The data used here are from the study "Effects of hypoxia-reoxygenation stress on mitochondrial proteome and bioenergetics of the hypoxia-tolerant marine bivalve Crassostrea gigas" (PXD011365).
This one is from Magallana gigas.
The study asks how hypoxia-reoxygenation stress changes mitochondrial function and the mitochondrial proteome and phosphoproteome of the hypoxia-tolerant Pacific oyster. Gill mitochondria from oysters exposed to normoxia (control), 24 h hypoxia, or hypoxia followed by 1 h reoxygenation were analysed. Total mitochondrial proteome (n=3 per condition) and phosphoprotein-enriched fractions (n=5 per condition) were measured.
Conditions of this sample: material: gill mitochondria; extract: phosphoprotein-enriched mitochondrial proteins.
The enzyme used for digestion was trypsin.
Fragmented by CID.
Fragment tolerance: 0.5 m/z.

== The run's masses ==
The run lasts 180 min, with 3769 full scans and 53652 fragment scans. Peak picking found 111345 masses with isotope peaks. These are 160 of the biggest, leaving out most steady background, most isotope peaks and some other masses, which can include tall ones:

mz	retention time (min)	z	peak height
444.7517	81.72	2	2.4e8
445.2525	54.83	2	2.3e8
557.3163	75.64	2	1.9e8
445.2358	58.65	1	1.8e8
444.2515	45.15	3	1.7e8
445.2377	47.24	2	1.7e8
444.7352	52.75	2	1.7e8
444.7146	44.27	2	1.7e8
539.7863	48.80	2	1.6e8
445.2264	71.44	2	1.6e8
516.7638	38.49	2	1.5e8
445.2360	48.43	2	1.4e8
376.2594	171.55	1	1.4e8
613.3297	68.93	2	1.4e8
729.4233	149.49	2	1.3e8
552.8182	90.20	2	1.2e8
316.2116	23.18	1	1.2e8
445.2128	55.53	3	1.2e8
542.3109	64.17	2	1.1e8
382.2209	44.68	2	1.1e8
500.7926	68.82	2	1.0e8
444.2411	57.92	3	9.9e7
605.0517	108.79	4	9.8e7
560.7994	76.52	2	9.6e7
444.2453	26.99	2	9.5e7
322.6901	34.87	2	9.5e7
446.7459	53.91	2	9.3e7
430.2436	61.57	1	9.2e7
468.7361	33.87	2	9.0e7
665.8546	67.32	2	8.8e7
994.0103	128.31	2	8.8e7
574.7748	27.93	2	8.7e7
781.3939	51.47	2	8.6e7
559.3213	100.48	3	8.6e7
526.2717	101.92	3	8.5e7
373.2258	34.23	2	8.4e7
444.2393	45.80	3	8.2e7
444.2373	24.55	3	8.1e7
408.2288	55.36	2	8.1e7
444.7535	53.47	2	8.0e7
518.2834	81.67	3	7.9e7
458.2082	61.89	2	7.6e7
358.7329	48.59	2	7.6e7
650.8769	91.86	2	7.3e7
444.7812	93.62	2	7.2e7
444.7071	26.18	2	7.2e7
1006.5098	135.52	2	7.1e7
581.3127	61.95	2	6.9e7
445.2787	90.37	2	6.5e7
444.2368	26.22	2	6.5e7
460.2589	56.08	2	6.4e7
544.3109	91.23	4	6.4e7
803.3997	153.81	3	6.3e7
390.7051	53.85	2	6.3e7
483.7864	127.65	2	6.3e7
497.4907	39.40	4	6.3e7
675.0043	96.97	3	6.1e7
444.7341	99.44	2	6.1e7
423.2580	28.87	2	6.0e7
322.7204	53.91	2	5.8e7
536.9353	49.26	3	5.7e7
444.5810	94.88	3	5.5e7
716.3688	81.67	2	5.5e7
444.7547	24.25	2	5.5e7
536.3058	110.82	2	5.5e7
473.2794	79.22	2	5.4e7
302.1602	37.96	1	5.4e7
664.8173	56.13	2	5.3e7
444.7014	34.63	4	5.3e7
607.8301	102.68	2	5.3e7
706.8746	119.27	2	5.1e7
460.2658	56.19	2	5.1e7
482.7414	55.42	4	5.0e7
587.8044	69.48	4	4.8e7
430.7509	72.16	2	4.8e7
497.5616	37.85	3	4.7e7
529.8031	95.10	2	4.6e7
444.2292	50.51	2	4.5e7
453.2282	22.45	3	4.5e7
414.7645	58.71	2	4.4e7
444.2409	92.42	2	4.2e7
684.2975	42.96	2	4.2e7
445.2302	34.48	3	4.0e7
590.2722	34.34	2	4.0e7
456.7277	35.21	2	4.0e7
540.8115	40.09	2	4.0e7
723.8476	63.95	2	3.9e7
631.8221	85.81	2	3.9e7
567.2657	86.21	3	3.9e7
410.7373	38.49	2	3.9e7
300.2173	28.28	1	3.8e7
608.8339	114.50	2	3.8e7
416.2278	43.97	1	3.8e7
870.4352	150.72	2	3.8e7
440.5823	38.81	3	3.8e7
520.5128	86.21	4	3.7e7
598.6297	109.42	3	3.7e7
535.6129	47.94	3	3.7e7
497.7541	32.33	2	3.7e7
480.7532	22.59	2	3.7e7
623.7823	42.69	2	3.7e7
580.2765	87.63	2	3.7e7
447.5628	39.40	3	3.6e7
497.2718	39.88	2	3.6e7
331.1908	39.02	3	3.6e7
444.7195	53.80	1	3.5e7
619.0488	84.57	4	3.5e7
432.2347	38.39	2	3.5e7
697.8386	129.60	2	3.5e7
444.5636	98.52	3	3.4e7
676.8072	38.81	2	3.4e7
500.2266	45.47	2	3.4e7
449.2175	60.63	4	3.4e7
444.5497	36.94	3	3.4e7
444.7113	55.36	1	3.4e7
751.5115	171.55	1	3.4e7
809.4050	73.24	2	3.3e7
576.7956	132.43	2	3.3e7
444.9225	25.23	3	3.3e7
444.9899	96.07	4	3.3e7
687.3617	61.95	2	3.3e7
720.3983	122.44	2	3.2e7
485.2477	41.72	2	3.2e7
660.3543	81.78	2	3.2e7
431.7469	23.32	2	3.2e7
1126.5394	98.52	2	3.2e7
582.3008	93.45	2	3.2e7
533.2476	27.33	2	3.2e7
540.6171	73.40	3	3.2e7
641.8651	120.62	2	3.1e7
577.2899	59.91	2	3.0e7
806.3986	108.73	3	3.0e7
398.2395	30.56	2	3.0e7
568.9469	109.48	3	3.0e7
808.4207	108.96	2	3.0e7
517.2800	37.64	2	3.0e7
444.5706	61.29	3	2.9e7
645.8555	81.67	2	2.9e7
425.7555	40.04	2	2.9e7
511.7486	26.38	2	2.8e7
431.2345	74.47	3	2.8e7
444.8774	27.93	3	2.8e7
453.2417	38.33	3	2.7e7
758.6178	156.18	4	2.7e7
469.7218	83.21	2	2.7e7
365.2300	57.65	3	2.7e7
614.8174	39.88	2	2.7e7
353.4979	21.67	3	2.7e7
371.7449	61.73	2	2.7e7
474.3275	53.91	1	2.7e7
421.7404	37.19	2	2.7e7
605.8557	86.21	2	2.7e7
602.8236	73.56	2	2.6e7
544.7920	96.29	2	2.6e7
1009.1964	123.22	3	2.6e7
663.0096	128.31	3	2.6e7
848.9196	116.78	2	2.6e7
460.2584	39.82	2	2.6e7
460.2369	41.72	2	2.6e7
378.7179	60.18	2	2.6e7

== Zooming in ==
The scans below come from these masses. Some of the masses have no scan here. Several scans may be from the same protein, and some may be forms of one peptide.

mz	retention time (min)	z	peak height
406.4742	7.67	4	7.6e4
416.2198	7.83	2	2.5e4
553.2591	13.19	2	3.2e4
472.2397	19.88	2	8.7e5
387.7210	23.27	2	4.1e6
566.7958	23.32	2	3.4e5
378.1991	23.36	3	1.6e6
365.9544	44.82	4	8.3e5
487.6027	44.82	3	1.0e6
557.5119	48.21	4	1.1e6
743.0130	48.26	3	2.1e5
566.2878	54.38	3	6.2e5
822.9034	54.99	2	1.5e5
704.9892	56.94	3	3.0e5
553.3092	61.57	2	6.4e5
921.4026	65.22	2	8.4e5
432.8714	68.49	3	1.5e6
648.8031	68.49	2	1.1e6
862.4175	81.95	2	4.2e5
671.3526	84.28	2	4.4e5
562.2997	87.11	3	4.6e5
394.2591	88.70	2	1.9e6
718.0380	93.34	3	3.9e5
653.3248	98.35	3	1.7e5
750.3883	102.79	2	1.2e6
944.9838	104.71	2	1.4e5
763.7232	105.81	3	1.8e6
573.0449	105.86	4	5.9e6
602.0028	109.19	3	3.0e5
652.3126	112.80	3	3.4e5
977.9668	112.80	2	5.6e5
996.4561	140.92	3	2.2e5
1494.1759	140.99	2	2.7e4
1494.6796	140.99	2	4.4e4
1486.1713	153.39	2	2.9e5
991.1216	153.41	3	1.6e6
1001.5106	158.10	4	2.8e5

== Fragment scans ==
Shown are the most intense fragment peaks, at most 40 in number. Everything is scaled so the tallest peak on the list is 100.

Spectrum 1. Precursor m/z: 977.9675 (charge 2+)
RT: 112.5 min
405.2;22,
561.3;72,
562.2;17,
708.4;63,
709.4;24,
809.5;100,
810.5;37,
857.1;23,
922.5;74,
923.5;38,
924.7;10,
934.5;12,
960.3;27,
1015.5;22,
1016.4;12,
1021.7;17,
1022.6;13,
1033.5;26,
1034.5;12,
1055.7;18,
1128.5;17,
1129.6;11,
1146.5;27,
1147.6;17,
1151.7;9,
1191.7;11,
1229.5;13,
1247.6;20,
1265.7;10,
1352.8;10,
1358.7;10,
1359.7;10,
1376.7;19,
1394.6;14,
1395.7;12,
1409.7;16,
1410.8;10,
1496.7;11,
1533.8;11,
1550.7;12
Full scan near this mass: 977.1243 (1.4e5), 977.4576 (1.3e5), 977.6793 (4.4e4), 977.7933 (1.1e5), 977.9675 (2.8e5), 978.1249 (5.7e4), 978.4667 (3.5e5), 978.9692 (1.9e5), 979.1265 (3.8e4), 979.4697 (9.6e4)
Fragment assignments:
  809.5 y7
  922.5 y8
  561.3 y5
  708.4 y6
  923.5 y8 M+1
  810.5 y7 M+1
  1146.5 b11
  1033.5 b10
  709.4 y6 M+1
  857.1 y16++
  405.2 y3
  1015.5 b10-H2O
  1247.6 b12
  1376.7 b13-H2O
  562.2 y5 M+1
  1128.5 b11-H2O
  1147.6 b11 M+1
  1021.7 y9
  1409.7 y13
  1394.6 b13
  1229.5 b12-H2O
  1022.6 y9 M+1
  1395.7 b13 M+1
  1016.4 b10-H2O M+1
  1034.5 b10 M+1
  1550.7 b15
  934.5 b9
  1129.6 b11-H2O M+1
  1496.7 y14
  1265.7 y11
  1352.8 y12
  1410.8 y13 M+1
Assignment: ELTDSGSDEVLTFGVTER
Conf.: very strong, 99%
Next best: none close

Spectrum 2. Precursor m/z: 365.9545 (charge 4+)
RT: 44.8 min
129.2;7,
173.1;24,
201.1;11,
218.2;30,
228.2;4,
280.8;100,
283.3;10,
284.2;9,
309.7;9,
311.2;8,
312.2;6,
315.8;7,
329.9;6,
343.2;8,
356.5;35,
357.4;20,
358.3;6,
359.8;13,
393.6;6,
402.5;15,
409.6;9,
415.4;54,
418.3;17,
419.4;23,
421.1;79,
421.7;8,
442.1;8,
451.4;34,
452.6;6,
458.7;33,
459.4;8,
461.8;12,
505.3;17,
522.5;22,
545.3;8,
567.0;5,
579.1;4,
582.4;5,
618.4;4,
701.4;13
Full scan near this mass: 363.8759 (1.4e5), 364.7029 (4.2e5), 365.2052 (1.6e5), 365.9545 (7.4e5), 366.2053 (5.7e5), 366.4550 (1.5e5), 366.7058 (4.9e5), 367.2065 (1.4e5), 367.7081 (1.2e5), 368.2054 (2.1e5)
Fragment assignments:
  280.8 y5++
  421.1 y11+++
  415.4 b11+++
  451.4 b8++
  458.7 y8++ or y12+++
  218.2 y2
  173.1 a2
  402.5 y7++
  201.1 b2
  311.2 b3-H2O
  545.3 b5
  129.2 y1-H2O
  567.0 y10++
Assignment: SLKSELQDVKDAK
Conf.: very strong, 99%
Next best: none close

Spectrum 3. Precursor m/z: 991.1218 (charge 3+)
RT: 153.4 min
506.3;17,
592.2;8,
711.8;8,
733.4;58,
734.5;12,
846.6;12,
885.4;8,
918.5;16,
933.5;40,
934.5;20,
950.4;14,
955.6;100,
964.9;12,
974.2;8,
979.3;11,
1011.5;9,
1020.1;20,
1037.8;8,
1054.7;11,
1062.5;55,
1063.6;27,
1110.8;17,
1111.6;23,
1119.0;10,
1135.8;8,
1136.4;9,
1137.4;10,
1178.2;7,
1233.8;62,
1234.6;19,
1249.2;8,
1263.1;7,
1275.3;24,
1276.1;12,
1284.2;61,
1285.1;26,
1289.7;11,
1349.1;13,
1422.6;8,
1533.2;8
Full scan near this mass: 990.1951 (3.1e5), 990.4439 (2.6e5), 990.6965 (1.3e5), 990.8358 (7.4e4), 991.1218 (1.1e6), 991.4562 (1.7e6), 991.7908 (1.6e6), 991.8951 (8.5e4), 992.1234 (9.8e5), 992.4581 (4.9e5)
Fragment assignments:
  955.6 b16++
  1233.8 b21++
  1284.2 b22++
  733.4 y6
  1062.5 y9
  933.5 y8
  1275.3 b22-H2O++
  1020.1 b17++
  934.5 y8 M+1
  506.3 y4
  918.5 y16++
  950.4 b8
  1349.1 b23++
  846.6 y7
  734.5 y6 M+1
  1054.7 b18-H2O++
  1289.7 y11
  1136.4 b9
  1011.5 y17++
  592.2 b5
  711.8 b12++
  1422.6 b12
  1263.1 y21-H2O++
Assignment: VSELYDNEWTNAMENLESLNITEEK
Conf.: strong, 90%
Next best: none close

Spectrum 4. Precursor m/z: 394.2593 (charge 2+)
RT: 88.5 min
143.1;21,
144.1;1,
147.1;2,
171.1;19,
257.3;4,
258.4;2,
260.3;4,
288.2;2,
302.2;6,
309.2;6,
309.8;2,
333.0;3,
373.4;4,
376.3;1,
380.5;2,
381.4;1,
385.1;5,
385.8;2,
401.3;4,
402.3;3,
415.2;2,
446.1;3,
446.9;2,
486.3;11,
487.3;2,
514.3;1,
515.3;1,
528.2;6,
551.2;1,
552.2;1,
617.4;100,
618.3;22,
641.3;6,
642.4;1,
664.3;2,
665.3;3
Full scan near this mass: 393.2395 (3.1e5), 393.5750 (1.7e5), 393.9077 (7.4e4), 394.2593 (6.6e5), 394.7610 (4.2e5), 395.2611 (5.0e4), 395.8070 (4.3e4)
Fragment assignments:
  617.4 y5
  618.3 y5 M+1
  143.1 a2
  171.1 b2
  486.3 y4
  528.2 b5
  641.3 b6
  309.2 y5++
  302.2 b3
  373.4 y3
  260.3 y2
  415.2 b4
  147.1 y1
  487.3 y4 M+1
  642.4 b6 M+1
Assignment: GIMILLK
Conf.: very strong, 99%
Next best: none close

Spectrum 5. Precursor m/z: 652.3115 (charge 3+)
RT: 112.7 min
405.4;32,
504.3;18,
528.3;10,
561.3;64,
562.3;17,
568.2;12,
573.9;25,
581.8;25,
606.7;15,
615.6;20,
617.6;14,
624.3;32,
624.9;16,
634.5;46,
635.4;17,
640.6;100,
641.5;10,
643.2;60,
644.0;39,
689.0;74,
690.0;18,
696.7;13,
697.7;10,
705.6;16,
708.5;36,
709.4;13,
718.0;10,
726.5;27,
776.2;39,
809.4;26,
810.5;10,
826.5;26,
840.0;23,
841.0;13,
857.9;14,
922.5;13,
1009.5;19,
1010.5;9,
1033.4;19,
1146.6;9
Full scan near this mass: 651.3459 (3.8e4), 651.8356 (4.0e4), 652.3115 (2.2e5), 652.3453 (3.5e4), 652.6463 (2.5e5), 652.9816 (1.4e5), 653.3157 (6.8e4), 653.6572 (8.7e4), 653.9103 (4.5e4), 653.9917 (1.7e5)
The same neutral mass as scan 1, in a different charge state and at about the same time. Recurring here: that scan's b10, b11, y5, y6, y7 and y8.
Fragment assignments:
  689.0 b13-H2O++
  561.3 y5
  776.2 b15++
  708.5 y6
  405.4 y7++ or y3
  624.3 b12++
  726.5 b14++
  809.4 y7
  826.5 b16++
  573.9 b11++
  1033.4 b10
  504.3 y4
  562.3 y5 M+1
  705.6 y13++
  709.4 y6 M+1
  922.5 y8
  810.5 y7 M+1
  528.3 b5-H2O
  1146.6 b11
Assignment: ELTDSGSDEVLTFGVTER
Conf.: strong, 90%
Next best: none close

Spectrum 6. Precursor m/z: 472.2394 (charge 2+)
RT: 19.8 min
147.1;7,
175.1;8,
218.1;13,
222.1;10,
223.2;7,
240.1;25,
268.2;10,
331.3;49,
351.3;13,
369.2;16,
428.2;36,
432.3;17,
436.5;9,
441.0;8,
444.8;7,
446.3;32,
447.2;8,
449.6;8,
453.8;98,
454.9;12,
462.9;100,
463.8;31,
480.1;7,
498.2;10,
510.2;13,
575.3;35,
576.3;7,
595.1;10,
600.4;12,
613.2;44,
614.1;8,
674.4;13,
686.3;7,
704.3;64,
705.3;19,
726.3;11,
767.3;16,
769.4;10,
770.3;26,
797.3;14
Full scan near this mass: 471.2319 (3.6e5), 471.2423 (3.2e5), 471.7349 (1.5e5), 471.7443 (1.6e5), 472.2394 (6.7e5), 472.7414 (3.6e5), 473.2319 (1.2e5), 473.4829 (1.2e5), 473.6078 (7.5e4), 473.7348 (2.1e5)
Fragment assignments:
  462.9 precursor-H2O++
  704.3 y6
  331.3 y3
  613.2 b5
  575.3 y5
  446.3 y4
  240.1 b2
  705.3 y6 M+1
  369.2 b3
  797.3 b7
  218.1 y2
  726.3 b6
  769.4 a7
  498.2 b4
  222.1 b2-H2O
  614.1 b5 M+1
  447.2 y4 M+1
  686.3 y6-H2O
  480.1 b4-H2O
  576.3 y5 M+1
  147.1 y1
Assignment: (-17.03)-QKEEDIAK
Conf.: very strong, 99%
Next best: none close

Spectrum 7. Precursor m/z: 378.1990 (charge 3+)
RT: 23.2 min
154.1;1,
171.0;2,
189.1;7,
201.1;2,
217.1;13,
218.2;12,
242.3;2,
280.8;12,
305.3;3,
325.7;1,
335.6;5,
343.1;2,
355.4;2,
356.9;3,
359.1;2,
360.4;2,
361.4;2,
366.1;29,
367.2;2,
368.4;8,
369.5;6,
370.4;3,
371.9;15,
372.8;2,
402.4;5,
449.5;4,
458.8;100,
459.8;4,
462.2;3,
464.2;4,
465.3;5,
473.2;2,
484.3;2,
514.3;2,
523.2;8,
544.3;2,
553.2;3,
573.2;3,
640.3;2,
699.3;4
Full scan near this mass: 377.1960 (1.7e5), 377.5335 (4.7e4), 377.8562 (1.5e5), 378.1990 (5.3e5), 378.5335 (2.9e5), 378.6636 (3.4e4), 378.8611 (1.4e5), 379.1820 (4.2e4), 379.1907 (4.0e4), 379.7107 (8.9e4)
Against scan 2, the neutral mass is about 328.21 Da lighter. Recurring here: scan 2's y5++ and y7++. Moved by the same mass: scan 2's b5 to 217.1 (b2 here).
Fragment assignments:
  458.8 y8++
  217.1 b2
  280.8 y5++
  523.2 y9++
  189.1 a2
  402.4 y7++
  573.2 b5
  201.1 y2-NH3
Assignment: SELQDVKDAK
Conf.: strong, 95%
Next best: none close

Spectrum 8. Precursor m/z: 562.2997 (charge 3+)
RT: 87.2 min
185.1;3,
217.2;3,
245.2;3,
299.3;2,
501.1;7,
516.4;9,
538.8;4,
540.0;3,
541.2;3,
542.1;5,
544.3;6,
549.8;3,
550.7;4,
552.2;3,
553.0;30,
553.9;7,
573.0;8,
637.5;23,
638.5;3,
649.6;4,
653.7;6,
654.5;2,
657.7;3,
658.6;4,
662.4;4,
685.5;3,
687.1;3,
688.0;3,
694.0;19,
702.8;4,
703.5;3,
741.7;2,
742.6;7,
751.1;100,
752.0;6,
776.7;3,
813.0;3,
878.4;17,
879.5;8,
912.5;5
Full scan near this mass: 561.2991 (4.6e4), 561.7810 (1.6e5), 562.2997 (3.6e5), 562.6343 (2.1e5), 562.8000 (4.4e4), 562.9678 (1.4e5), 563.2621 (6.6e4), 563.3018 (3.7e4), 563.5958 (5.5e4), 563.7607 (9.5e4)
Fragment assignments:
  751.1 y13++
  637.5 y11++
  694.0 y12++
  516.4 y9++
  573.0 y10++
  185.1 b2
  299.3 b3
Assignment: ALNLELGQLEDERGK
Conf.: very strong, 99%
Next best: none close

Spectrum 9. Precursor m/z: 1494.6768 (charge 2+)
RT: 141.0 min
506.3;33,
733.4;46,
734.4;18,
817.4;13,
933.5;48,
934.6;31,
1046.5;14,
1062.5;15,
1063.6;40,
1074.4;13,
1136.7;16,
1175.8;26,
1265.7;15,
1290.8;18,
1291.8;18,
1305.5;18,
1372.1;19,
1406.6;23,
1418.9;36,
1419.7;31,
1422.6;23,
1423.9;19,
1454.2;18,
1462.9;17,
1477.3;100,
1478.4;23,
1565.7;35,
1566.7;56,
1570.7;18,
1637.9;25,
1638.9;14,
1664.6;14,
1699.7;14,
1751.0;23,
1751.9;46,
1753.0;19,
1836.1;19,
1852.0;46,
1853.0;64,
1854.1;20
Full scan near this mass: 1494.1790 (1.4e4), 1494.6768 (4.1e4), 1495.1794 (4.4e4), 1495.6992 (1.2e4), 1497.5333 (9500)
Compared with scan 3, the neutral mass is about 17.00 Da heavier. Recurring here: that scan's b9, b12, y4, y6 and y9.
Fragment assignments:
  1853.0 y16
  1566.7 y13
  933.5 b8-NH3 or y8
  733.4 y6
  1751.9 y15
  506.3 y4
  1419.7 y12
  1175.8 y10
  1637.9 y14
  1422.6 b12
  1854.1 y16 M+1
  1753.0 y15 M+1
  734.4 y6 M+1
  1291.8 y11 M+1
  1290.8 y11
  1136.7 b9
  1062.5 y9
  1638.9 y14 M+1
Assignment: VSELYDNEWTNAM(+15.99)EN(+0.98)LESLNITEEK
Conf.: weak, 60%
Next best: VSELYDNEWTNAM(+15.99)ENLESLNITEEK via the M+1 peak (very weak, 15%); VSELYDNEWTNAM(+15.99)ENLESLN(+0.98)ITEEK (very weak, 10%)

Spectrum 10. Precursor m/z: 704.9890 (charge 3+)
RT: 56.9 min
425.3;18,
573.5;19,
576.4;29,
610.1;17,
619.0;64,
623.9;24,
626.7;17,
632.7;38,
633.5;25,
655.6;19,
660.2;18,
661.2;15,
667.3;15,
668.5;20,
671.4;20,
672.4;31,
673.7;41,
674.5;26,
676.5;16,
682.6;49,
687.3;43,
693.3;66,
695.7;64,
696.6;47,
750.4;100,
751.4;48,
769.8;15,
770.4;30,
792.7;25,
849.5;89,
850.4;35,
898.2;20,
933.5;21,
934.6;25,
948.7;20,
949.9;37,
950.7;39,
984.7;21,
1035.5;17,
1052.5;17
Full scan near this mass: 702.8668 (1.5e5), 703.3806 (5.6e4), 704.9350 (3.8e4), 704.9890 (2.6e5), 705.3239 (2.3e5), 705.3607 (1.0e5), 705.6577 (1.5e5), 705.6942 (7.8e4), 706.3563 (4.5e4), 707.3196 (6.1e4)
Fragment assignments:
  750.4 y6
  849.5 y7
  682.6 b12++
  751.4 y6 M+1
  632.7 y11++ or b11++
  576.4 y5
  948.7 b16++
  898.2 b15++
  425.3 y7++
  769.8 b13++
Assignment: EKNNNYSADDIVC(+71.04)QETAK
Conf.: weak, 40%
Next best: none close

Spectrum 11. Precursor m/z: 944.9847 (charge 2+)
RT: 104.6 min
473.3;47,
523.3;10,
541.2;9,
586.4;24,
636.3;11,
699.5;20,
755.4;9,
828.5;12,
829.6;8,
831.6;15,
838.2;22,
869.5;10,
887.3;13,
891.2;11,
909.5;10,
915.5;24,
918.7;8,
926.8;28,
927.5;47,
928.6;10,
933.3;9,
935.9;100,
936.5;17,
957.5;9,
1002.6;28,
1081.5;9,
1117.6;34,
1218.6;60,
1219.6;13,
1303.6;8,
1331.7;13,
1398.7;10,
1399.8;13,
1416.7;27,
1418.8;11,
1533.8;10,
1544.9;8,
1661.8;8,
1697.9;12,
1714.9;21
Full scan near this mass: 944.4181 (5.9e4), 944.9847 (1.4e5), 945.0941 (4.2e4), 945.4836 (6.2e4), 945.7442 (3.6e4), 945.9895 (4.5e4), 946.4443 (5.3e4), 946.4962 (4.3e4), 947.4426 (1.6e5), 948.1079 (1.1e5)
Fragment assignments:
  935.9 precursor-H2O++
  1218.6 y11
  473.3 y4
  1117.6 y10
  1002.6 y9
  1416.7 b13
  586.4 y5
  915.5 y8
  1714.9 b16
  699.5 y6
  831.6 y15++
  1399.8 b13-NH3
  1331.7 y12
  1219.6 y11 M+1
  887.3 b8
  828.5 y7
  1697.9 b16-NH3
  1418.8 y13
  1398.7 b13-H2O
  869.5 b8-H2O
  1533.8 y14
  755.4 b7-NH3
  541.2 b5-NH3
  1303.6 b12
  1661.8 y15
  829.6 y7 M+1
  1544.9 b14
Assignment: QVQDSLTDSSELIQAVR
Conf.: very strong, 99%
Next best: none close

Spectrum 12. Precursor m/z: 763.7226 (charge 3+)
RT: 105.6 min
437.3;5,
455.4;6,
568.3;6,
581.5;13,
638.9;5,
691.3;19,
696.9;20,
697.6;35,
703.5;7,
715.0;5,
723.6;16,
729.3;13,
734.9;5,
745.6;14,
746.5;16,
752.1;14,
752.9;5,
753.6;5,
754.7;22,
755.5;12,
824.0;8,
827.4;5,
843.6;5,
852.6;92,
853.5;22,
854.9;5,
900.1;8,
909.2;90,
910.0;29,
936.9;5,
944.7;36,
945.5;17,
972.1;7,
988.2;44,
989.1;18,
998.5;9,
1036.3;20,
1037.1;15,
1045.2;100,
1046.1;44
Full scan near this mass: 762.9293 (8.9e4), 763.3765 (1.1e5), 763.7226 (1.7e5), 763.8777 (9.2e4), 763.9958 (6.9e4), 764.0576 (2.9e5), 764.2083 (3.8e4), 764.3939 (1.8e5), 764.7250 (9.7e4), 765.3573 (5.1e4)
Fragment assignments:
  1045.2 y18++
  852.6 y14++
  909.2 y15++
  988.2 y17++
  944.7 y16++
  581.5 y9++
  998.5 b18-H2O++
  900.1 y15-H2O++
  824.0 y13++
  703.5 y11++
  455.4 b5-H2O
  568.3 b6-H2O
  638.9 y10++
  734.9 y19+++
  843.6 y14-H2O++
Assignment: SLNSALGQLEDEREKLETEK
Conf.: strong, 90%
Next best: none close

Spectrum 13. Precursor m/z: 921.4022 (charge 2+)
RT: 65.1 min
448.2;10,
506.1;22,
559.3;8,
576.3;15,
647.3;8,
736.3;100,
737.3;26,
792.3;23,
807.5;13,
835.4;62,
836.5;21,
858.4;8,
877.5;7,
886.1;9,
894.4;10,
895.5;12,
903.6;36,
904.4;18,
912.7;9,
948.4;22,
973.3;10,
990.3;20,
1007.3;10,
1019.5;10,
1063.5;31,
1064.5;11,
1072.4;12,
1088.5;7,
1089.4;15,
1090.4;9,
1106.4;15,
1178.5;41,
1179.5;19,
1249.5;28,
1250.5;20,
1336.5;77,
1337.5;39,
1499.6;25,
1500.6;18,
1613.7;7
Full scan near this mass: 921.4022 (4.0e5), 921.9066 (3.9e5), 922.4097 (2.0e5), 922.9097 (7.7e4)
Fragment assignments:
  736.3 y6
  1336.5 y12
  835.4 y7
  1178.5 y10
  1337.5 y12 M+1
  1063.5 y9
  1249.5 y11
  737.3 y6 M+1
  1499.6 y13
  506.1 b4
  948.4 y8
  836.5 y7 M+1
  990.3 b9-NH3
  1250.5 y11 M+1
  1179.5 y10 M+1
  1500.6 y13 M+1
  576.3 y5
  1089.4 b10-NH3
  1106.4 b10
  807.5 y14++
  1064.5 y9 M+1
  894.4 b8
  1007.3 b9
  448.2 y4
  1090.4 b10-NH3 M+1
  559.3 y5-NH3
  647.3 b6-NH3
  1088.5 b10-H2O
  1613.7 y14
Assignment: NNNYSADDIVC(+57.02)QETAK
Conf.: very strong, 99%
Next best: none close

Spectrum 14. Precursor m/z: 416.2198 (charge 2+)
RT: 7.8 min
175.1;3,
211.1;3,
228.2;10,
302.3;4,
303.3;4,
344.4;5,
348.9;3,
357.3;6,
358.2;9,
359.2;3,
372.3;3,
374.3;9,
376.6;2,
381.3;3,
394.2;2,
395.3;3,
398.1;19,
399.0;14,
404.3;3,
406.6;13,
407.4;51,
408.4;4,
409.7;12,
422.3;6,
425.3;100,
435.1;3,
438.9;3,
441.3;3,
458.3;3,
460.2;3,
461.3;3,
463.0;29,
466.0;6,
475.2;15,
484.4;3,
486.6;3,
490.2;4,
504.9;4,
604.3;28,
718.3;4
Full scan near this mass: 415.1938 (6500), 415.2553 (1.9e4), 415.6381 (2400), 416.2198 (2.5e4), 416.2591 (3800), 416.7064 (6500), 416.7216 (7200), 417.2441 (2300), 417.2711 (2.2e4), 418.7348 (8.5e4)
Fragment assignments:
  407.4 precursor-H2O++
  604.3 y5
  475.2 y4
  228.2 b2
  374.3 y3
  303.3 y2
  718.3 y6
  211.1 b2-NH3
  175.1 y1
  441.3 b4-NH3
Assignment: LNETAQR
Conf.: very strong, 99%
Next best: none close

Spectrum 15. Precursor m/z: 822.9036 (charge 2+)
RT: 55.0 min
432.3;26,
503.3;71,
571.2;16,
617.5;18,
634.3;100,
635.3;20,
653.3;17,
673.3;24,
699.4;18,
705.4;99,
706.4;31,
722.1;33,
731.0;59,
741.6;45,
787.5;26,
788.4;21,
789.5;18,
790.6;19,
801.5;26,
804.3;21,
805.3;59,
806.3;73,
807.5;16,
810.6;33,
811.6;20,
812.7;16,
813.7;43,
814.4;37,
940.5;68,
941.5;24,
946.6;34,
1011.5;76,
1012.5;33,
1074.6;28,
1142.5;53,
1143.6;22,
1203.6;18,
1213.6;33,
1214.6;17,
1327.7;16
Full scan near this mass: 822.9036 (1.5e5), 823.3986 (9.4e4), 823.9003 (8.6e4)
Fragment assignments:
  634.3 y6
  705.4 y7
  1011.5 b9
  503.3 y5
  940.5 b8
  731.0 y13++
  1142.5 b10
  813.7 precursor-H2O++
  946.6 y9
  1213.6 b11
  1012.5 b9 M+1
  706.4 y7 M+1
  1074.6 y10
  432.3 y4
  787.5 y14++
  941.5 b8 M+1
  1143.6 b10 M+1
  635.3 y6 M+1
  699.4 b6
  1203.6 y11
  1214.6 b11 M+1
  1327.7 b12
  571.2 b5
Assignment: ALQEEQQLAMANGNK
Conf.: very strong, 99%
Next best: none close

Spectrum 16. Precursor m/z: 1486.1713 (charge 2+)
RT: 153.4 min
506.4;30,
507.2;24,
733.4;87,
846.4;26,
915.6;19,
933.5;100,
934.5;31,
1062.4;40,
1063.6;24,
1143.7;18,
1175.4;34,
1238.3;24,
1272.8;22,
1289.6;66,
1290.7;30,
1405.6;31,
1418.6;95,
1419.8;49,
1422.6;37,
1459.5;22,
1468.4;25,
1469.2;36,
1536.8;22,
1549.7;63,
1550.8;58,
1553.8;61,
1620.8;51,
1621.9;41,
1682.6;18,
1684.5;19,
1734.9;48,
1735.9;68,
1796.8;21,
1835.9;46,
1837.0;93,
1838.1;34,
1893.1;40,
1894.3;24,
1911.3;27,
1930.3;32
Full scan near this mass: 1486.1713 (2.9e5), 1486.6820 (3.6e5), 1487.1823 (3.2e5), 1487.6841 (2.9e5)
The same neutral mass as scan 3, at another charge and at about the same time. Recurring here: that scan's b12, y4, y6, y7, y8, y9 and y11.
Fragment assignments:
  933.5 y8
  1418.6 y12
  733.4 y6
  1289.6 y11
  1549.7 y13
  1553.8 b13
  1550.8 y13 M+1
  1620.8 y14
  1419.8 y12 M+1
  1734.9 y15
  1835.9 y16
  1621.9 y14 M+1
  1062.4 y9
  1422.6 b12
  1175.4 y10
  934.5 y8 M+1
  506.4 y4
  1290.7 y11 M+1
  846.4 y7
  1063.6 y9 M+1
  1536.8 b13-NH3
  1796.8 b15
  915.6 y8-H2O
  1682.6 b14
Assignment: VSELYDNEWTNAMENLESLNITEEK
Conf.: strong, 90%
Next best: none close

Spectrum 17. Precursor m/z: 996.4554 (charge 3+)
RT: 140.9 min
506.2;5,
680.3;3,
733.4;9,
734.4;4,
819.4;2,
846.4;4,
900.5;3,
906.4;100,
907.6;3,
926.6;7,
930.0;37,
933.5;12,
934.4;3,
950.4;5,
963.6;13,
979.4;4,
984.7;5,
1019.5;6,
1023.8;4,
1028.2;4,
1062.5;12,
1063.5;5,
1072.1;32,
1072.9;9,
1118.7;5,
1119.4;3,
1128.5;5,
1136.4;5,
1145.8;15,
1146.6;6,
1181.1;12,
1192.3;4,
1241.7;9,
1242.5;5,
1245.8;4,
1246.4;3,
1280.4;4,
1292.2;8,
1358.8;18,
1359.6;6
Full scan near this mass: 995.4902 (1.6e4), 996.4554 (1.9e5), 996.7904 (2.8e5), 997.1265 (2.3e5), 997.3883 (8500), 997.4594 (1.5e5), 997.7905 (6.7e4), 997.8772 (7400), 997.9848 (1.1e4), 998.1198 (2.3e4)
Relative to scan 3, the neutral mass is about 16.00 Da heavier. Recurring here: scan 3's b8, b9, y4, y6, y7, y8 and y9. Shifted by that mass, divided by the ion's charge: that scan's b16++ to 963.6, b21++ to 1241.7, b22++ to 1292.2, y16++ to 926.6.
Fragment assignments:
  906.4 b15++
  963.6 b16++
  1062.5 y9
  933.5 y8
  1241.7 b21++
  733.4 y6
  1292.2 b22++
  926.6 y16++
  506.2 y4
  1136.4 b9
  950.4 b8
  1063.5 y9 M+1
  734.4 y6 M+1
  846.4 y7
  934.4 y8 M+1
  819.4 y14++
Assignment: VSELYDNEWTNAM(+15.99)ENLESLNITEEK
Conf.: strong, 90%
Next best: none close

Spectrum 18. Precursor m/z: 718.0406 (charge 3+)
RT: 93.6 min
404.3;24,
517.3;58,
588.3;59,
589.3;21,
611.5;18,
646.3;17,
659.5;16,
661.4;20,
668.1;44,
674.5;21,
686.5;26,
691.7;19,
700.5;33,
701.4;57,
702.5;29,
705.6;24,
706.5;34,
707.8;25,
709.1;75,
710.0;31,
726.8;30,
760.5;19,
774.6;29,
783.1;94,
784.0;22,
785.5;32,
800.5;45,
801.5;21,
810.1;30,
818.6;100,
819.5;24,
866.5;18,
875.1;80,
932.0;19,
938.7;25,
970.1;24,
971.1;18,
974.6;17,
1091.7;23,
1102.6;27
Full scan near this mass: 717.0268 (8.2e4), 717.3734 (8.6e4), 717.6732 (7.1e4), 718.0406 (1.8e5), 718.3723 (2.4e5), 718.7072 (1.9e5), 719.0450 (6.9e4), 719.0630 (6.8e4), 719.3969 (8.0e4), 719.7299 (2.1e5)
Fragment assignments:
  818.6 b16++
  783.1 b15++
  875.1 b17++
  588.3 y5
  517.3 y4
  701.4 y6
  800.5 y7
  668.1 b13-H2O++
  726.8 b14++
  702.5 y6 M+1
  707.8 y13++
  404.3 y3
  801.5 y7 M+1
  589.3 y5 M+1
  932.0 b18++
  611.5 b12-H2O++
Assignment: HTLADAEQTQGSLVLAINDR
Conf.: strong, 90%
Next best: none close

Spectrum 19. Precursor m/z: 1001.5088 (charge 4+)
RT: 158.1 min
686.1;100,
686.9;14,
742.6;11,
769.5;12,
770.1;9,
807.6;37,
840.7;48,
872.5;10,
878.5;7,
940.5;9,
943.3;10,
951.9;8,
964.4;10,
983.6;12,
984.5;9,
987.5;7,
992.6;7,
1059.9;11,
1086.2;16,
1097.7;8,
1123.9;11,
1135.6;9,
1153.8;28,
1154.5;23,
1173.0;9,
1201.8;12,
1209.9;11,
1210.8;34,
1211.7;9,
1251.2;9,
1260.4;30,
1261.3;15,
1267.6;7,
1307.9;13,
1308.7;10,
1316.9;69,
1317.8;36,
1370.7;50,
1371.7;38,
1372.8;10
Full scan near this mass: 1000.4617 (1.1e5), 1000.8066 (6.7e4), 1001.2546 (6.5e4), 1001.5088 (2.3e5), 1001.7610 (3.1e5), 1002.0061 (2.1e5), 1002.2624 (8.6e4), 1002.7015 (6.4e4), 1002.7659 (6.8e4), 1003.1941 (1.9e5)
Fragment assignments:
  686.1 y11++
  1316.9 b23++
  1370.7 y11
  1371.7 y11 M+1
  1210.8 b21++
  1260.4 b22++
  1307.9 b23-H2O++
  1201.8 b21-H2O++
  742.6 y12++
  964.4 y7
  1251.2 b22-H2O++
  1135.6 b10-NH3
  1097.7 b19++
  1267.6 b11
Assignment: NVFVNC(+57.02)VDFGDTHLESFPDLLVLPPVIYQLQQER via the M+1 peak
Conf.: weak, 55%
Next best: none close

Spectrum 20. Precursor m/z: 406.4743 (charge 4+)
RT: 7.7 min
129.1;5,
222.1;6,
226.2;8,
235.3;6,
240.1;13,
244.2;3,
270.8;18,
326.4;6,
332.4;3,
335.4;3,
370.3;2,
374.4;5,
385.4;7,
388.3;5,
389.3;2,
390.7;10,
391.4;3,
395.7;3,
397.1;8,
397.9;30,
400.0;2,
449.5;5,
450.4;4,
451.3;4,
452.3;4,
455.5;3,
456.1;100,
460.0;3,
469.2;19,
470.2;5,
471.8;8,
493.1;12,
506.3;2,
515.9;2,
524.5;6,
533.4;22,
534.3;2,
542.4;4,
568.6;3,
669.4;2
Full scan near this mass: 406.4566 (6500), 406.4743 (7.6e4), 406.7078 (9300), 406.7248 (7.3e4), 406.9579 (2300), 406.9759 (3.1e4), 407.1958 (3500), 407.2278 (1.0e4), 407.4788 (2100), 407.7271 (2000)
Fragment assignments:
  456.1 y12+++
  533.4 b9-H2O++
  469.2 y4
  270.8 y5++
  240.1 b2-H2O
  390.7 y7-H2O++
  470.2 y4 M+1
  542.4 b9++
  244.2 y2
  506.3 y9++
  669.4 y6
  400.0 y7++
Assignment: EKPKENVEEAPKPK
Conf.: very strong, 99%
Next best: none close

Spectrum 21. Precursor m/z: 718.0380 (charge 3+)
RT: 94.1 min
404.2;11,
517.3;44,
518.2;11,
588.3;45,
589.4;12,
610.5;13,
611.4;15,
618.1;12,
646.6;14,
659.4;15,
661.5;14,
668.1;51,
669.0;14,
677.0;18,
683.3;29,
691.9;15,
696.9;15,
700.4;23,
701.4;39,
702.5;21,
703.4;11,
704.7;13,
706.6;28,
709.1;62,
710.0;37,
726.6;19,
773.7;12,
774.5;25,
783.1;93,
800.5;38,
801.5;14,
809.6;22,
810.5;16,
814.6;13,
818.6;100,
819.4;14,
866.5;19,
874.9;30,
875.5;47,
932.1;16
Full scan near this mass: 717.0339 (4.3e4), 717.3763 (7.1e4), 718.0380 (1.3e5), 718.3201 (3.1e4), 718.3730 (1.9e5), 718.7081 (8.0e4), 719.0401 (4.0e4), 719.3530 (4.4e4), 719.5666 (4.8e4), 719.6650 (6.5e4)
Same precursor as scan 18. Recurring here: that scan's b16++, b17++, b18++, y3, y4, y5, y6 and y7.
Fragment assignments:
  818.6 b16++
  783.1 b15++
  668.1 b13-H2O++
  588.3 y5
  517.3 y4
  701.4 y6
  800.5 y7
  874.9 b17++
  702.5 y6 M+1
  726.6 b14++
  677.0 b13++
  932.1 b18++
  611.4 b12-H2O++
  801.5 y7 M+1
  589.4 y5 M+1
  518.2 y4 M+1
  404.2 y3
Assignment: HTLADAEQTQGSLVLAINDR
Conf.: strong, 90%
Next best: none close

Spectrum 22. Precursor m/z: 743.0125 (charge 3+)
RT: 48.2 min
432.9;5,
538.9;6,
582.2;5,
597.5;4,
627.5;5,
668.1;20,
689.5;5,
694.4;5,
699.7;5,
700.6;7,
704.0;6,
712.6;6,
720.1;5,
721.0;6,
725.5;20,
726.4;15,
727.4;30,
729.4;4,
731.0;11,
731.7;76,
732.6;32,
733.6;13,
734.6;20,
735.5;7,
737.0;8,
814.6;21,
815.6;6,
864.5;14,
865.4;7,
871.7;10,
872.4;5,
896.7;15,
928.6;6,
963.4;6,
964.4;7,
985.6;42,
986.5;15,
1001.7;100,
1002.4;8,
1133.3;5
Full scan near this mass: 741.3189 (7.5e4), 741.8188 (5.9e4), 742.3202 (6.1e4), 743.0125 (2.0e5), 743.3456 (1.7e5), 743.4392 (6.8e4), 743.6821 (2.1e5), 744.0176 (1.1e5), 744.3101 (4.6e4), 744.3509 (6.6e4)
Fragment assignments:
  985.6 y17++
  814.6 y14++
  864.5 y7
  871.7 y15++
  737.0 precursor-H2O+++
  865.4 y7 M+1
  538.9 y9++
  928.6 y16++
  963.4 y8
  432.9 y7++
  689.5 y12++
  582.2 b5-H2O
Assignment: EKNNNYSADDIVC(+57.02)QETAKK
Conf.: very strong, 99%
Next best: none close

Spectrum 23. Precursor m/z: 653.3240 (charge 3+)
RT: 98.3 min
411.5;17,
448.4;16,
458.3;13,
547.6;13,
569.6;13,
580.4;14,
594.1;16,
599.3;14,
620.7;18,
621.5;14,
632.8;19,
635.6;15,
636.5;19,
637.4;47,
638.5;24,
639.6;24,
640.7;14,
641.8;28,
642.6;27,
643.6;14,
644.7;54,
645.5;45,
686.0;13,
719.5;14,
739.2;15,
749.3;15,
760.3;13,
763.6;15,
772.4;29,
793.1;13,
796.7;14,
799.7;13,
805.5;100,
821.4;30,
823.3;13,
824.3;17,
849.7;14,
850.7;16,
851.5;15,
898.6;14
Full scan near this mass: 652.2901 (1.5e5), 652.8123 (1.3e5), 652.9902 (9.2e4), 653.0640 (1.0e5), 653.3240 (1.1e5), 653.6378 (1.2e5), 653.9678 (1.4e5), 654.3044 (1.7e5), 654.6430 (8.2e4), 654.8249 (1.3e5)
Fragment assignments: -
Assignment: no confident match

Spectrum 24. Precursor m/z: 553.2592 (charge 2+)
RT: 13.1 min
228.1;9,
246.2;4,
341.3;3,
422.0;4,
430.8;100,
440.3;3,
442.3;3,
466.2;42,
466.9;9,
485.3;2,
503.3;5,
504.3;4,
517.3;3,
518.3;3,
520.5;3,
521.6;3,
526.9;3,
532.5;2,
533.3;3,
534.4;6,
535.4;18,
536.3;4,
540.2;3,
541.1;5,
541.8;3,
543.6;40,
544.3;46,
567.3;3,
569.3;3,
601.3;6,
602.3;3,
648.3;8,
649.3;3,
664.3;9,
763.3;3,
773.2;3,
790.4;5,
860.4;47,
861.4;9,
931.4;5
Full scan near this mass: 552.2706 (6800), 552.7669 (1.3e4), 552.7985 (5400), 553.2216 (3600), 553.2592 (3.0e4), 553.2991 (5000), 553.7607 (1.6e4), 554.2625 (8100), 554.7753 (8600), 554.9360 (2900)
Fragment assignments:
  430.8 y8++
  860.4 y8
  544.3 precursor-H2O++
  466.2 y9++
  228.1 b3-H2O
  861.4 y8 M+1
  664.3 y6
  246.2 b3
  763.3 y7
  773.2 b8
  442.3 b5
Assignment: SSAPVDSEASR
Conf.: very strong, 99%
Next best: none close

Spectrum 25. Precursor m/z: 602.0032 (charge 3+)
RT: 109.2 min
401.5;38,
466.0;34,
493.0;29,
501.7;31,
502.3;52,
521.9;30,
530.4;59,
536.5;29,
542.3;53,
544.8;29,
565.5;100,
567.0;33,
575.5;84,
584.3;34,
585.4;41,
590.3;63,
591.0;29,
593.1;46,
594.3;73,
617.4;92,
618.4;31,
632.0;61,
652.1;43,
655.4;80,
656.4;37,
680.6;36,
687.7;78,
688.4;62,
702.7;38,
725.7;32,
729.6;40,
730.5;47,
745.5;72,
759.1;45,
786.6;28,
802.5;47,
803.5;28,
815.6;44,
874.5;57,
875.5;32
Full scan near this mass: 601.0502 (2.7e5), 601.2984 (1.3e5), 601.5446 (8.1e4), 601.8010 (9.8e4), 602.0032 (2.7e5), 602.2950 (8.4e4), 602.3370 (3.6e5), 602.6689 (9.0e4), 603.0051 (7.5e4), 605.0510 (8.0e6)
Fragment assignments:
  617.4 y5
  575.5 y9++
  655.4 b6
  594.3 b10++
  745.5 y6
  632.0 y10++
  530.4 b9++
  874.5 y7
  542.3 b5
  502.3 y4
  802.5 b7
  759.1 b13++
  815.6 b14++
  652.1 b11++
  702.7 b12++
  656.4 b6 M+1
  466.0 b8++
  875.5 y7 M+1
  501.7 y8++
  618.4 y5 M+1
  493.0 y8-H2O++
  803.5 b7 M+1
Assignment: KTLAQIFQEQDTLIR
Conf.: very strong, 99%
Next best: none close

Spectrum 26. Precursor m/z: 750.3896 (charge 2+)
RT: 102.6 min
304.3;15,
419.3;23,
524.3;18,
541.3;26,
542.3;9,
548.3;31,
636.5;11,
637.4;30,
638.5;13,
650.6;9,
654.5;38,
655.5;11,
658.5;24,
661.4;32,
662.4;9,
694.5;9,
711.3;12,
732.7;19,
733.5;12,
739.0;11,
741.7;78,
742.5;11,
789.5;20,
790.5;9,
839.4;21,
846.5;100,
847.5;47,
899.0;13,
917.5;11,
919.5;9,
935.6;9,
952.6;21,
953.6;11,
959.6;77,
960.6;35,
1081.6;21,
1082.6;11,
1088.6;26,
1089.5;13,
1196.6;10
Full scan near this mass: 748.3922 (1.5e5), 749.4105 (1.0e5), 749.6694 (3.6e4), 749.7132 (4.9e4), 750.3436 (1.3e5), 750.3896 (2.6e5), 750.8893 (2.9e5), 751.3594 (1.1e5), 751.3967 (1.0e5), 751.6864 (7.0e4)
Fragment assignments:
  846.5 y7
  741.7 precursor-H2O++
  959.6 y8
  847.5 y7 M+1
  654.5 b6
  960.6 y8 M+1
  661.4 y5
  548.3 y4
  637.4 b6-NH3
  1088.6 y9
  541.3 b5
  658.5 y11++
  419.3 y3
  952.6 b9
  839.4 b8
  1081.6 b10
  789.5 y6
  524.3 b5-NH3
  304.3 y2
  1089.5 y9 M+1
  638.5 b6-NH3 M+1
  636.5 b6-H2O
  1082.6 b10 M+1
  655.5 b6 M+1
  953.6 b9 M+1
  1196.6 b11
  542.3 b5 M+1
  790.5 y6 M+1
  694.5 b7-NH3
  935.6 b9-NH3
  662.4 y5 M+1
Assignment: ALNLELGQLEDER
Conf.: very strong, 99%
Next best: none close

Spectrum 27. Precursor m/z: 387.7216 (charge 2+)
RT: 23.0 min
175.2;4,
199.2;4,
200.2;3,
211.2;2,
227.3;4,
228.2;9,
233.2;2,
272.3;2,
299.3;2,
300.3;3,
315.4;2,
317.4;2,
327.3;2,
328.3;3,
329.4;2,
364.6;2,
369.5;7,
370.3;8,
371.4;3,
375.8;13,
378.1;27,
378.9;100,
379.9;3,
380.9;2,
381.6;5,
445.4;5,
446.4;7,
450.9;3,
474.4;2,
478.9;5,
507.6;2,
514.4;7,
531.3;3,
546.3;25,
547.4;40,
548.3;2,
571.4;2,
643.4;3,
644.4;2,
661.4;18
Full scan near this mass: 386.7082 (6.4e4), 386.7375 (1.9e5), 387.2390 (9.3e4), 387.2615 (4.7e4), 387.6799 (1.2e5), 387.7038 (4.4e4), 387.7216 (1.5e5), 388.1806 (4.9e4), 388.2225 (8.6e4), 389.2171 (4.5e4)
Fragment assignments:
  378.9 precursor-H2O++
  547.4 y5
  661.4 y6
  228.2 b2
  446.4 y4
  643.4 y6-H2O
  300.3 y3-NH3
  571.4 b5
  317.4 y3
  548.3 y5 M+1
  211.2 b2-NH3
  299.3 y3-H2O
Assignment: INTELGK
Conf.: weak, 50%
Next best: LNTEIGK (weak, 50%)

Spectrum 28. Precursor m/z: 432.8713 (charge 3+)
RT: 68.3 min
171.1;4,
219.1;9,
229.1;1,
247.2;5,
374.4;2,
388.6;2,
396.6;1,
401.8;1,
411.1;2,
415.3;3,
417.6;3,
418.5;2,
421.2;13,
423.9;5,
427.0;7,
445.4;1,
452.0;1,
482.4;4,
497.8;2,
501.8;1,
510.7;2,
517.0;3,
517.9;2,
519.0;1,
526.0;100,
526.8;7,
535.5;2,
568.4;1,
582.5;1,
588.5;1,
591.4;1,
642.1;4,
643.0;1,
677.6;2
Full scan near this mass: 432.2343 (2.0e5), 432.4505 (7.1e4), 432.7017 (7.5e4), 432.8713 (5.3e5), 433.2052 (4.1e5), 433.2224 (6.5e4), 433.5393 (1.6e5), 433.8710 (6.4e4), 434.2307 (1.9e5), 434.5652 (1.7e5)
Fragment assignments:
  526.0 y9++
  421.2 b4
  219.1 a2
  427.0 precursor-H2O+++
  247.2 b2
  482.4 y8++
  374.4 y6++
Assignment: DMSSEMLKPMK
Conf.: strong, 95%
Next best: none close

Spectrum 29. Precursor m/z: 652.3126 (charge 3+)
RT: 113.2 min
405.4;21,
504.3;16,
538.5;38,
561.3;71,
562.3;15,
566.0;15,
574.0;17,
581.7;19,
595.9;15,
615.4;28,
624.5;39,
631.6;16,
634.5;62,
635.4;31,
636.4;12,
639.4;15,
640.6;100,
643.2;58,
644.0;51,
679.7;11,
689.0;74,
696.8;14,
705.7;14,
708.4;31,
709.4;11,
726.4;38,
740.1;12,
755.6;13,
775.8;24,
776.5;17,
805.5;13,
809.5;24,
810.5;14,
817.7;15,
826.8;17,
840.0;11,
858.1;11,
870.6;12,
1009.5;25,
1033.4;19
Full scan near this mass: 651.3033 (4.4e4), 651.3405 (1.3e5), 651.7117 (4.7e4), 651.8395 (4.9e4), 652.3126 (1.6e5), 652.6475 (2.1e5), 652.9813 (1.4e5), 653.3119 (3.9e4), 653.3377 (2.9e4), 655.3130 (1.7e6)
Same precursor as scan 5. Shared peaks include scan 5's b12++, b14++, b16++, y4, y5, y6, y7 and y13++.
Fragment assignments:
  689.0 b13-H2O++
  561.3 y5
  624.5 b12++
  726.4 b14++
  708.4 y6
  615.4 b12-H2O++
  809.5 y7
  405.4 y3
  1033.4 b10
  574.0 b11++
  826.8 b16++
  504.3 y4
  562.3 y5 M+1
  705.7 y13++
  810.5 y7 M+1
  805.5 b8
  740.1 y14-H2O++
  709.4 y6 M+1
Assignment: ELTDSGSDEVLTFGVTER
Conf.: strong, 90%
Next best: none close

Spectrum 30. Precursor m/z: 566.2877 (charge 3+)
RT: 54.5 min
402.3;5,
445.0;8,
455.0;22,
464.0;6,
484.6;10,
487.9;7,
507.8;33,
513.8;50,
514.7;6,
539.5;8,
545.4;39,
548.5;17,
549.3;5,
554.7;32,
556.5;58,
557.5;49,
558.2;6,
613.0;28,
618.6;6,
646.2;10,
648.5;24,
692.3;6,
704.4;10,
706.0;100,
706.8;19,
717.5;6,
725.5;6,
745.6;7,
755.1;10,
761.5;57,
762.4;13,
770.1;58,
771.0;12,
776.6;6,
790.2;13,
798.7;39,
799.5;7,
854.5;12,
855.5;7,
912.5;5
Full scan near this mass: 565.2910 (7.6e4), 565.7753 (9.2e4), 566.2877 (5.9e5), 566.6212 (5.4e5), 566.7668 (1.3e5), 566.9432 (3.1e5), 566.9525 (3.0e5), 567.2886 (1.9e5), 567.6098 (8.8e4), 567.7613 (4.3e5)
Fragment assignments:
  706.0 y12++
  770.1 y13++
  556.5 y9++
  513.8 y13+++
  798.7 y14++
  554.7 b10++
  613.0 y10++
  648.5 y11++
  487.9 y8++
  717.5 y6
  725.5 b13++
  402.3 b4
Assignment: TGQDAIHQEQELVTK
Conf.: very strong, 99%
Next best: none close

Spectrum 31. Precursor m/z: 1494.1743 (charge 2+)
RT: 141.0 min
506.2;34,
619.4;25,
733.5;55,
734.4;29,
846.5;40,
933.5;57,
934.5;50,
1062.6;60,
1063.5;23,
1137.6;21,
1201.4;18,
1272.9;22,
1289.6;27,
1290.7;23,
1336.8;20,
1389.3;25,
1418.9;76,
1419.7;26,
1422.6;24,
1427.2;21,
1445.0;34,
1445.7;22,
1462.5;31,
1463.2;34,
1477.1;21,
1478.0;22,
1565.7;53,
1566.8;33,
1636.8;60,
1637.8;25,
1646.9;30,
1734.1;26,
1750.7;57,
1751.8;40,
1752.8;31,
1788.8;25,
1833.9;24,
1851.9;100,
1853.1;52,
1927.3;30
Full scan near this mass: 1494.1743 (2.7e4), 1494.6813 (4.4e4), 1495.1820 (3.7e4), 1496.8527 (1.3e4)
The same neutral mass as scan 17, at another charge and at about the same time. Shared peaks include that scan's y4, y6, y7, y8 and y9.
Fragment assignments:
  1851.9 y16
  1636.8 y14
  1062.6 y9
  1750.7 y15
  933.5 y8
  733.5 y6
  1565.7 y13
  846.5 y7
  1751.8 y15 M+1
  1445.0 y24++
  506.2 y4
  1566.8 y13 M+1
  734.4 y6 M+1
  1289.6 y11
  619.4 y5
  1637.8 y14 M+1
  1422.6 b12
  1833.9 y16-H2O
  1063.5 y9 M+1
  1290.7 y11 M+1
  1336.8 y22++
Assignment: VSELYDNEWTNAM(+15.99)ENLESLNITEEK
Conf.: very strong, 99%
Next best: none close

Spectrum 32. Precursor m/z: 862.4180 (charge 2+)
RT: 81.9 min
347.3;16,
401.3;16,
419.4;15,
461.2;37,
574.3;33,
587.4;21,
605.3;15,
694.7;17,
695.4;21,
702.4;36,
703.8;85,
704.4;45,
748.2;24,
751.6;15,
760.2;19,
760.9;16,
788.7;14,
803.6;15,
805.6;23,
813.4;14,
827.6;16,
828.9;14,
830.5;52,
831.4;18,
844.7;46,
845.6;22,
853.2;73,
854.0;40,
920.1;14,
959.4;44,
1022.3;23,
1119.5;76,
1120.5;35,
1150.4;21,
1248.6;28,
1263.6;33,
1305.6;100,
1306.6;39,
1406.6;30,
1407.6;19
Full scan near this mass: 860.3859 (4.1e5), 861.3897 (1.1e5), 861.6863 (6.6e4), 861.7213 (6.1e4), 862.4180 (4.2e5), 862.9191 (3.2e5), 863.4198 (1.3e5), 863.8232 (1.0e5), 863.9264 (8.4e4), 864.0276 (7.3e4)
Fragment assignments:
  1305.6 y11
  703.8 y12++
  1119.5 y9
  853.2 precursor-H2O++
  830.5 y7
  959.4 y8
  1306.6 y11 M+1
  461.2 y4
  702.4 y6
  1120.5 y9 M+1
  574.3 y5
  1263.6 b11
  1406.6 y12
  1248.6 y10
  1022.3 b9
  587.4 b6-H2O
  1150.4 b10
  1407.6 y12 M+1
  760.2 y13++
  831.4 y7 M+1
  401.3 b4-H2O
  347.3 y3
  605.3 b6
  419.4 b4
  751.6 y13-H2O++
  813.4 y7-NH3
Assignment: FGITGEC(+57.02)EQQLNSIK
Conf.: very strong, 99%
Next best: none close

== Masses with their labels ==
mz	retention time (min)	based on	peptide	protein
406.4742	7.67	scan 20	EKPKENVEEAPKPK	Ribosome-binding protein 1 (A0A8W8IDF1)
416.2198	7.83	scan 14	LNETAQR	Mitochondria-eating protein C-terminal domain-containing protein (A0A8W8KSA7)
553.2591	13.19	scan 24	SSAPVDSEASR	Uncharacterized protein (K1RBV6)
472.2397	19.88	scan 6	(-17.03)-QKEEDIAK	Mitochondria-eating protein C-terminal domain-containing protein (A0A8W8KSA7)
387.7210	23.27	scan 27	INTELGK (I or L uncertain)	Mitochondria-eating protein C-terminal domain-containing protein (A0A8W8KSA7)
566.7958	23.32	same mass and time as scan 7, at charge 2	SELQDVKDAK	Mitochondria-eating protein C-terminal domain-containing protein (A0A8W8KSA7)
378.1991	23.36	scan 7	SELQDVKDAK	Mitochondria-eating protein C-terminal domain-containing protein (A0A8W8KSA7)
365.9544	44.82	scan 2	SLKSELQDVKDAK	Mitochondria-eating protein C-terminal domain-containing protein (A0A8W8KSA7)
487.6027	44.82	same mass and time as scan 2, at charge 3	SLKSELQDVKDAK	Mitochondria-eating protein C-terminal domain-containing protein (A0A8W8KSA7)
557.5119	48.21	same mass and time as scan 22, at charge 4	EKNNNYSADDIVC(+57.02)QETAKK	Mitochondria-eating protein C-terminal domain-containing protein (A0A8W8KSA7)
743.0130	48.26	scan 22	EKNNNYSADDIVC(+57.02)QETAKK	Mitochondria-eating protein C-terminal domain-containing protein (A0A8W8KSA7)
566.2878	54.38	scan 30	TGQDAIHQEQELVTK	Ribosome-binding protein 1 (A0A8W8IDF1)
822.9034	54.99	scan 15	ALQEEQQLAMANGNK	Ribosome-binding protein 1 (A0A8W8IDF1)
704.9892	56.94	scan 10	EKNNNYSADDIVC(+71.04)QETAK (only a guess)	Mitochondria-eating protein C-terminal domain-containing protein (A0A8W8KSA7), if the peptide is right
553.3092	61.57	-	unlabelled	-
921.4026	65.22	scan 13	NNNYSADDIVC(+57.02)QETAK	Mitochondria-eating protein C-terminal domain-containing protein (A0A8W8KSA7)
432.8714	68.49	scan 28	DMSSEMLKPMK	Mitochondria-eating protein C-terminal domain-containing protein (A0A8W8KSA7)
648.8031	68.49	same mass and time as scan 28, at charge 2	DMSSEMLKPMK	Mitochondria-eating protein C-terminal domain-containing protein (A0A8W8KSA7)
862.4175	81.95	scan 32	FGITGEC(+57.02)EQQLNSIK	Uncharacterized protein (K1RBV6)
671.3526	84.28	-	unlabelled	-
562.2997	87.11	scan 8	ALNLELGQLEDERGK	Mitochondria-eating protein C-terminal domain-containing protein (A0A8W8KSA7)
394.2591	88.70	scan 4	GIMILLK	Mitochondria-eating protein C-terminal domain-containing protein (A0A8W8KSA7)
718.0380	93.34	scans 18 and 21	HTLADAEQTQGSLVLAINDR	Mitochondria-eating protein C-terminal domain-containing protein (A0A8W8KSA7)
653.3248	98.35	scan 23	unlabelled	-
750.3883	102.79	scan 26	ALNLELGQLEDER	Mitochondria-eating protein C-terminal domain-containing protein (A0A8W8KSA7)
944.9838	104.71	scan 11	QVQDSLTDSSELIQAVR	Ribosome-binding protein 1 (A0A8W8IDF1)
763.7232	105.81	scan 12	SLNSALGQLEDEREKLETEK	Mitochondria-eating protein C-terminal domain-containing protein (A0A8W8KSA7)
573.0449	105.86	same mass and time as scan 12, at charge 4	SLNSALGQLEDEREKLETEK	Mitochondria-eating protein C-terminal domain-containing protein (A0A8W8KSA7)
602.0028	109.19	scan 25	KTLAQIFQEQDTLIR	Uncharacterized protein (K1RBV6)
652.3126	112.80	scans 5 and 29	ELTDSGSDEVLTFGVTER	Mitochondria-eating protein C-terminal domain-containing protein (A0A8W8KSA7)
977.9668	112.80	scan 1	ELTDSGSDEVLTFGVTER	Mitochondria-eating protein C-terminal domain-containing protein (A0A8W8KSA7)
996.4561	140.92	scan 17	VSELYDNEWTNAM(+15.99)ENLESLNITEEK	Mitochondria-eating protein C-terminal domain-containing protein (A0A8W8KSA7)
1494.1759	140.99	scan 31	VSELYDNEWTNAM(+15.99)ENLESLNITEEK	Mitochondria-eating protein C-terminal domain-containing protein (A0A8W8KSA7)
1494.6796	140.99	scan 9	VSELYDNEWTNAM(+15.99)EN(+0.98)LESLNITEEK (uncertain)	Mitochondria-eating protein C-terminal domain-containing protein (A0A8W8KSA7)
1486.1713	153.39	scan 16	VSELYDNEWTNAMENLESLNITEEK	Mitochondria-eating protein C-terminal domain-containing protein (A0A8W8KSA7)
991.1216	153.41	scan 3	VSELYDNEWTNAMENLESLNITEEK	Mitochondria-eating protein C-terminal domain-containing protein (A0A8W8KSA7)
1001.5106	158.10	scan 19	NVFVNC(+57.02)VDFGDTHLESFPDLLVLPPVIYQLQQER via the M+1 peak (uncertain)	Mitochondria-eating protein C-terminal domain-containing protein (A0A8W8KSA7), if the peptide is right

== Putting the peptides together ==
- Scans 1, 2, 3, 4, 5, 6, 7, 8, 9, 12, 13, 14, 16, 17, 18, 21, 22, 26, 27, 28, 29 and 31: 15 peptides of Mitochondria-eating protein C-terminal domain-containing protein (A0A8W8KSA7, Magallana gigas). These scans cover residues 31-49, 56-73, 118-124, 145-157, 184-198, 245-259, 262-281, 293-312, 396-427 and 470-480 of its 773 residues. Scans 10 and 19 may belong here too.
- Scans 11, 15, 20 and 30: 4 peptides of Ribosome-binding protein 1 (A0A8W8IDF1, Magallana gigas). These scans cover residues 70-83, 206-222, 276-290 and 974-988 of its 1041 residues.
- Scans 24, 25 and 32: 3 peptides of Uncharacterized protein (CGI_10026559, K1RBV6, Magallana gigas). These scans cover residues 85-95, 154-168 and 172-186 of its 201 residues.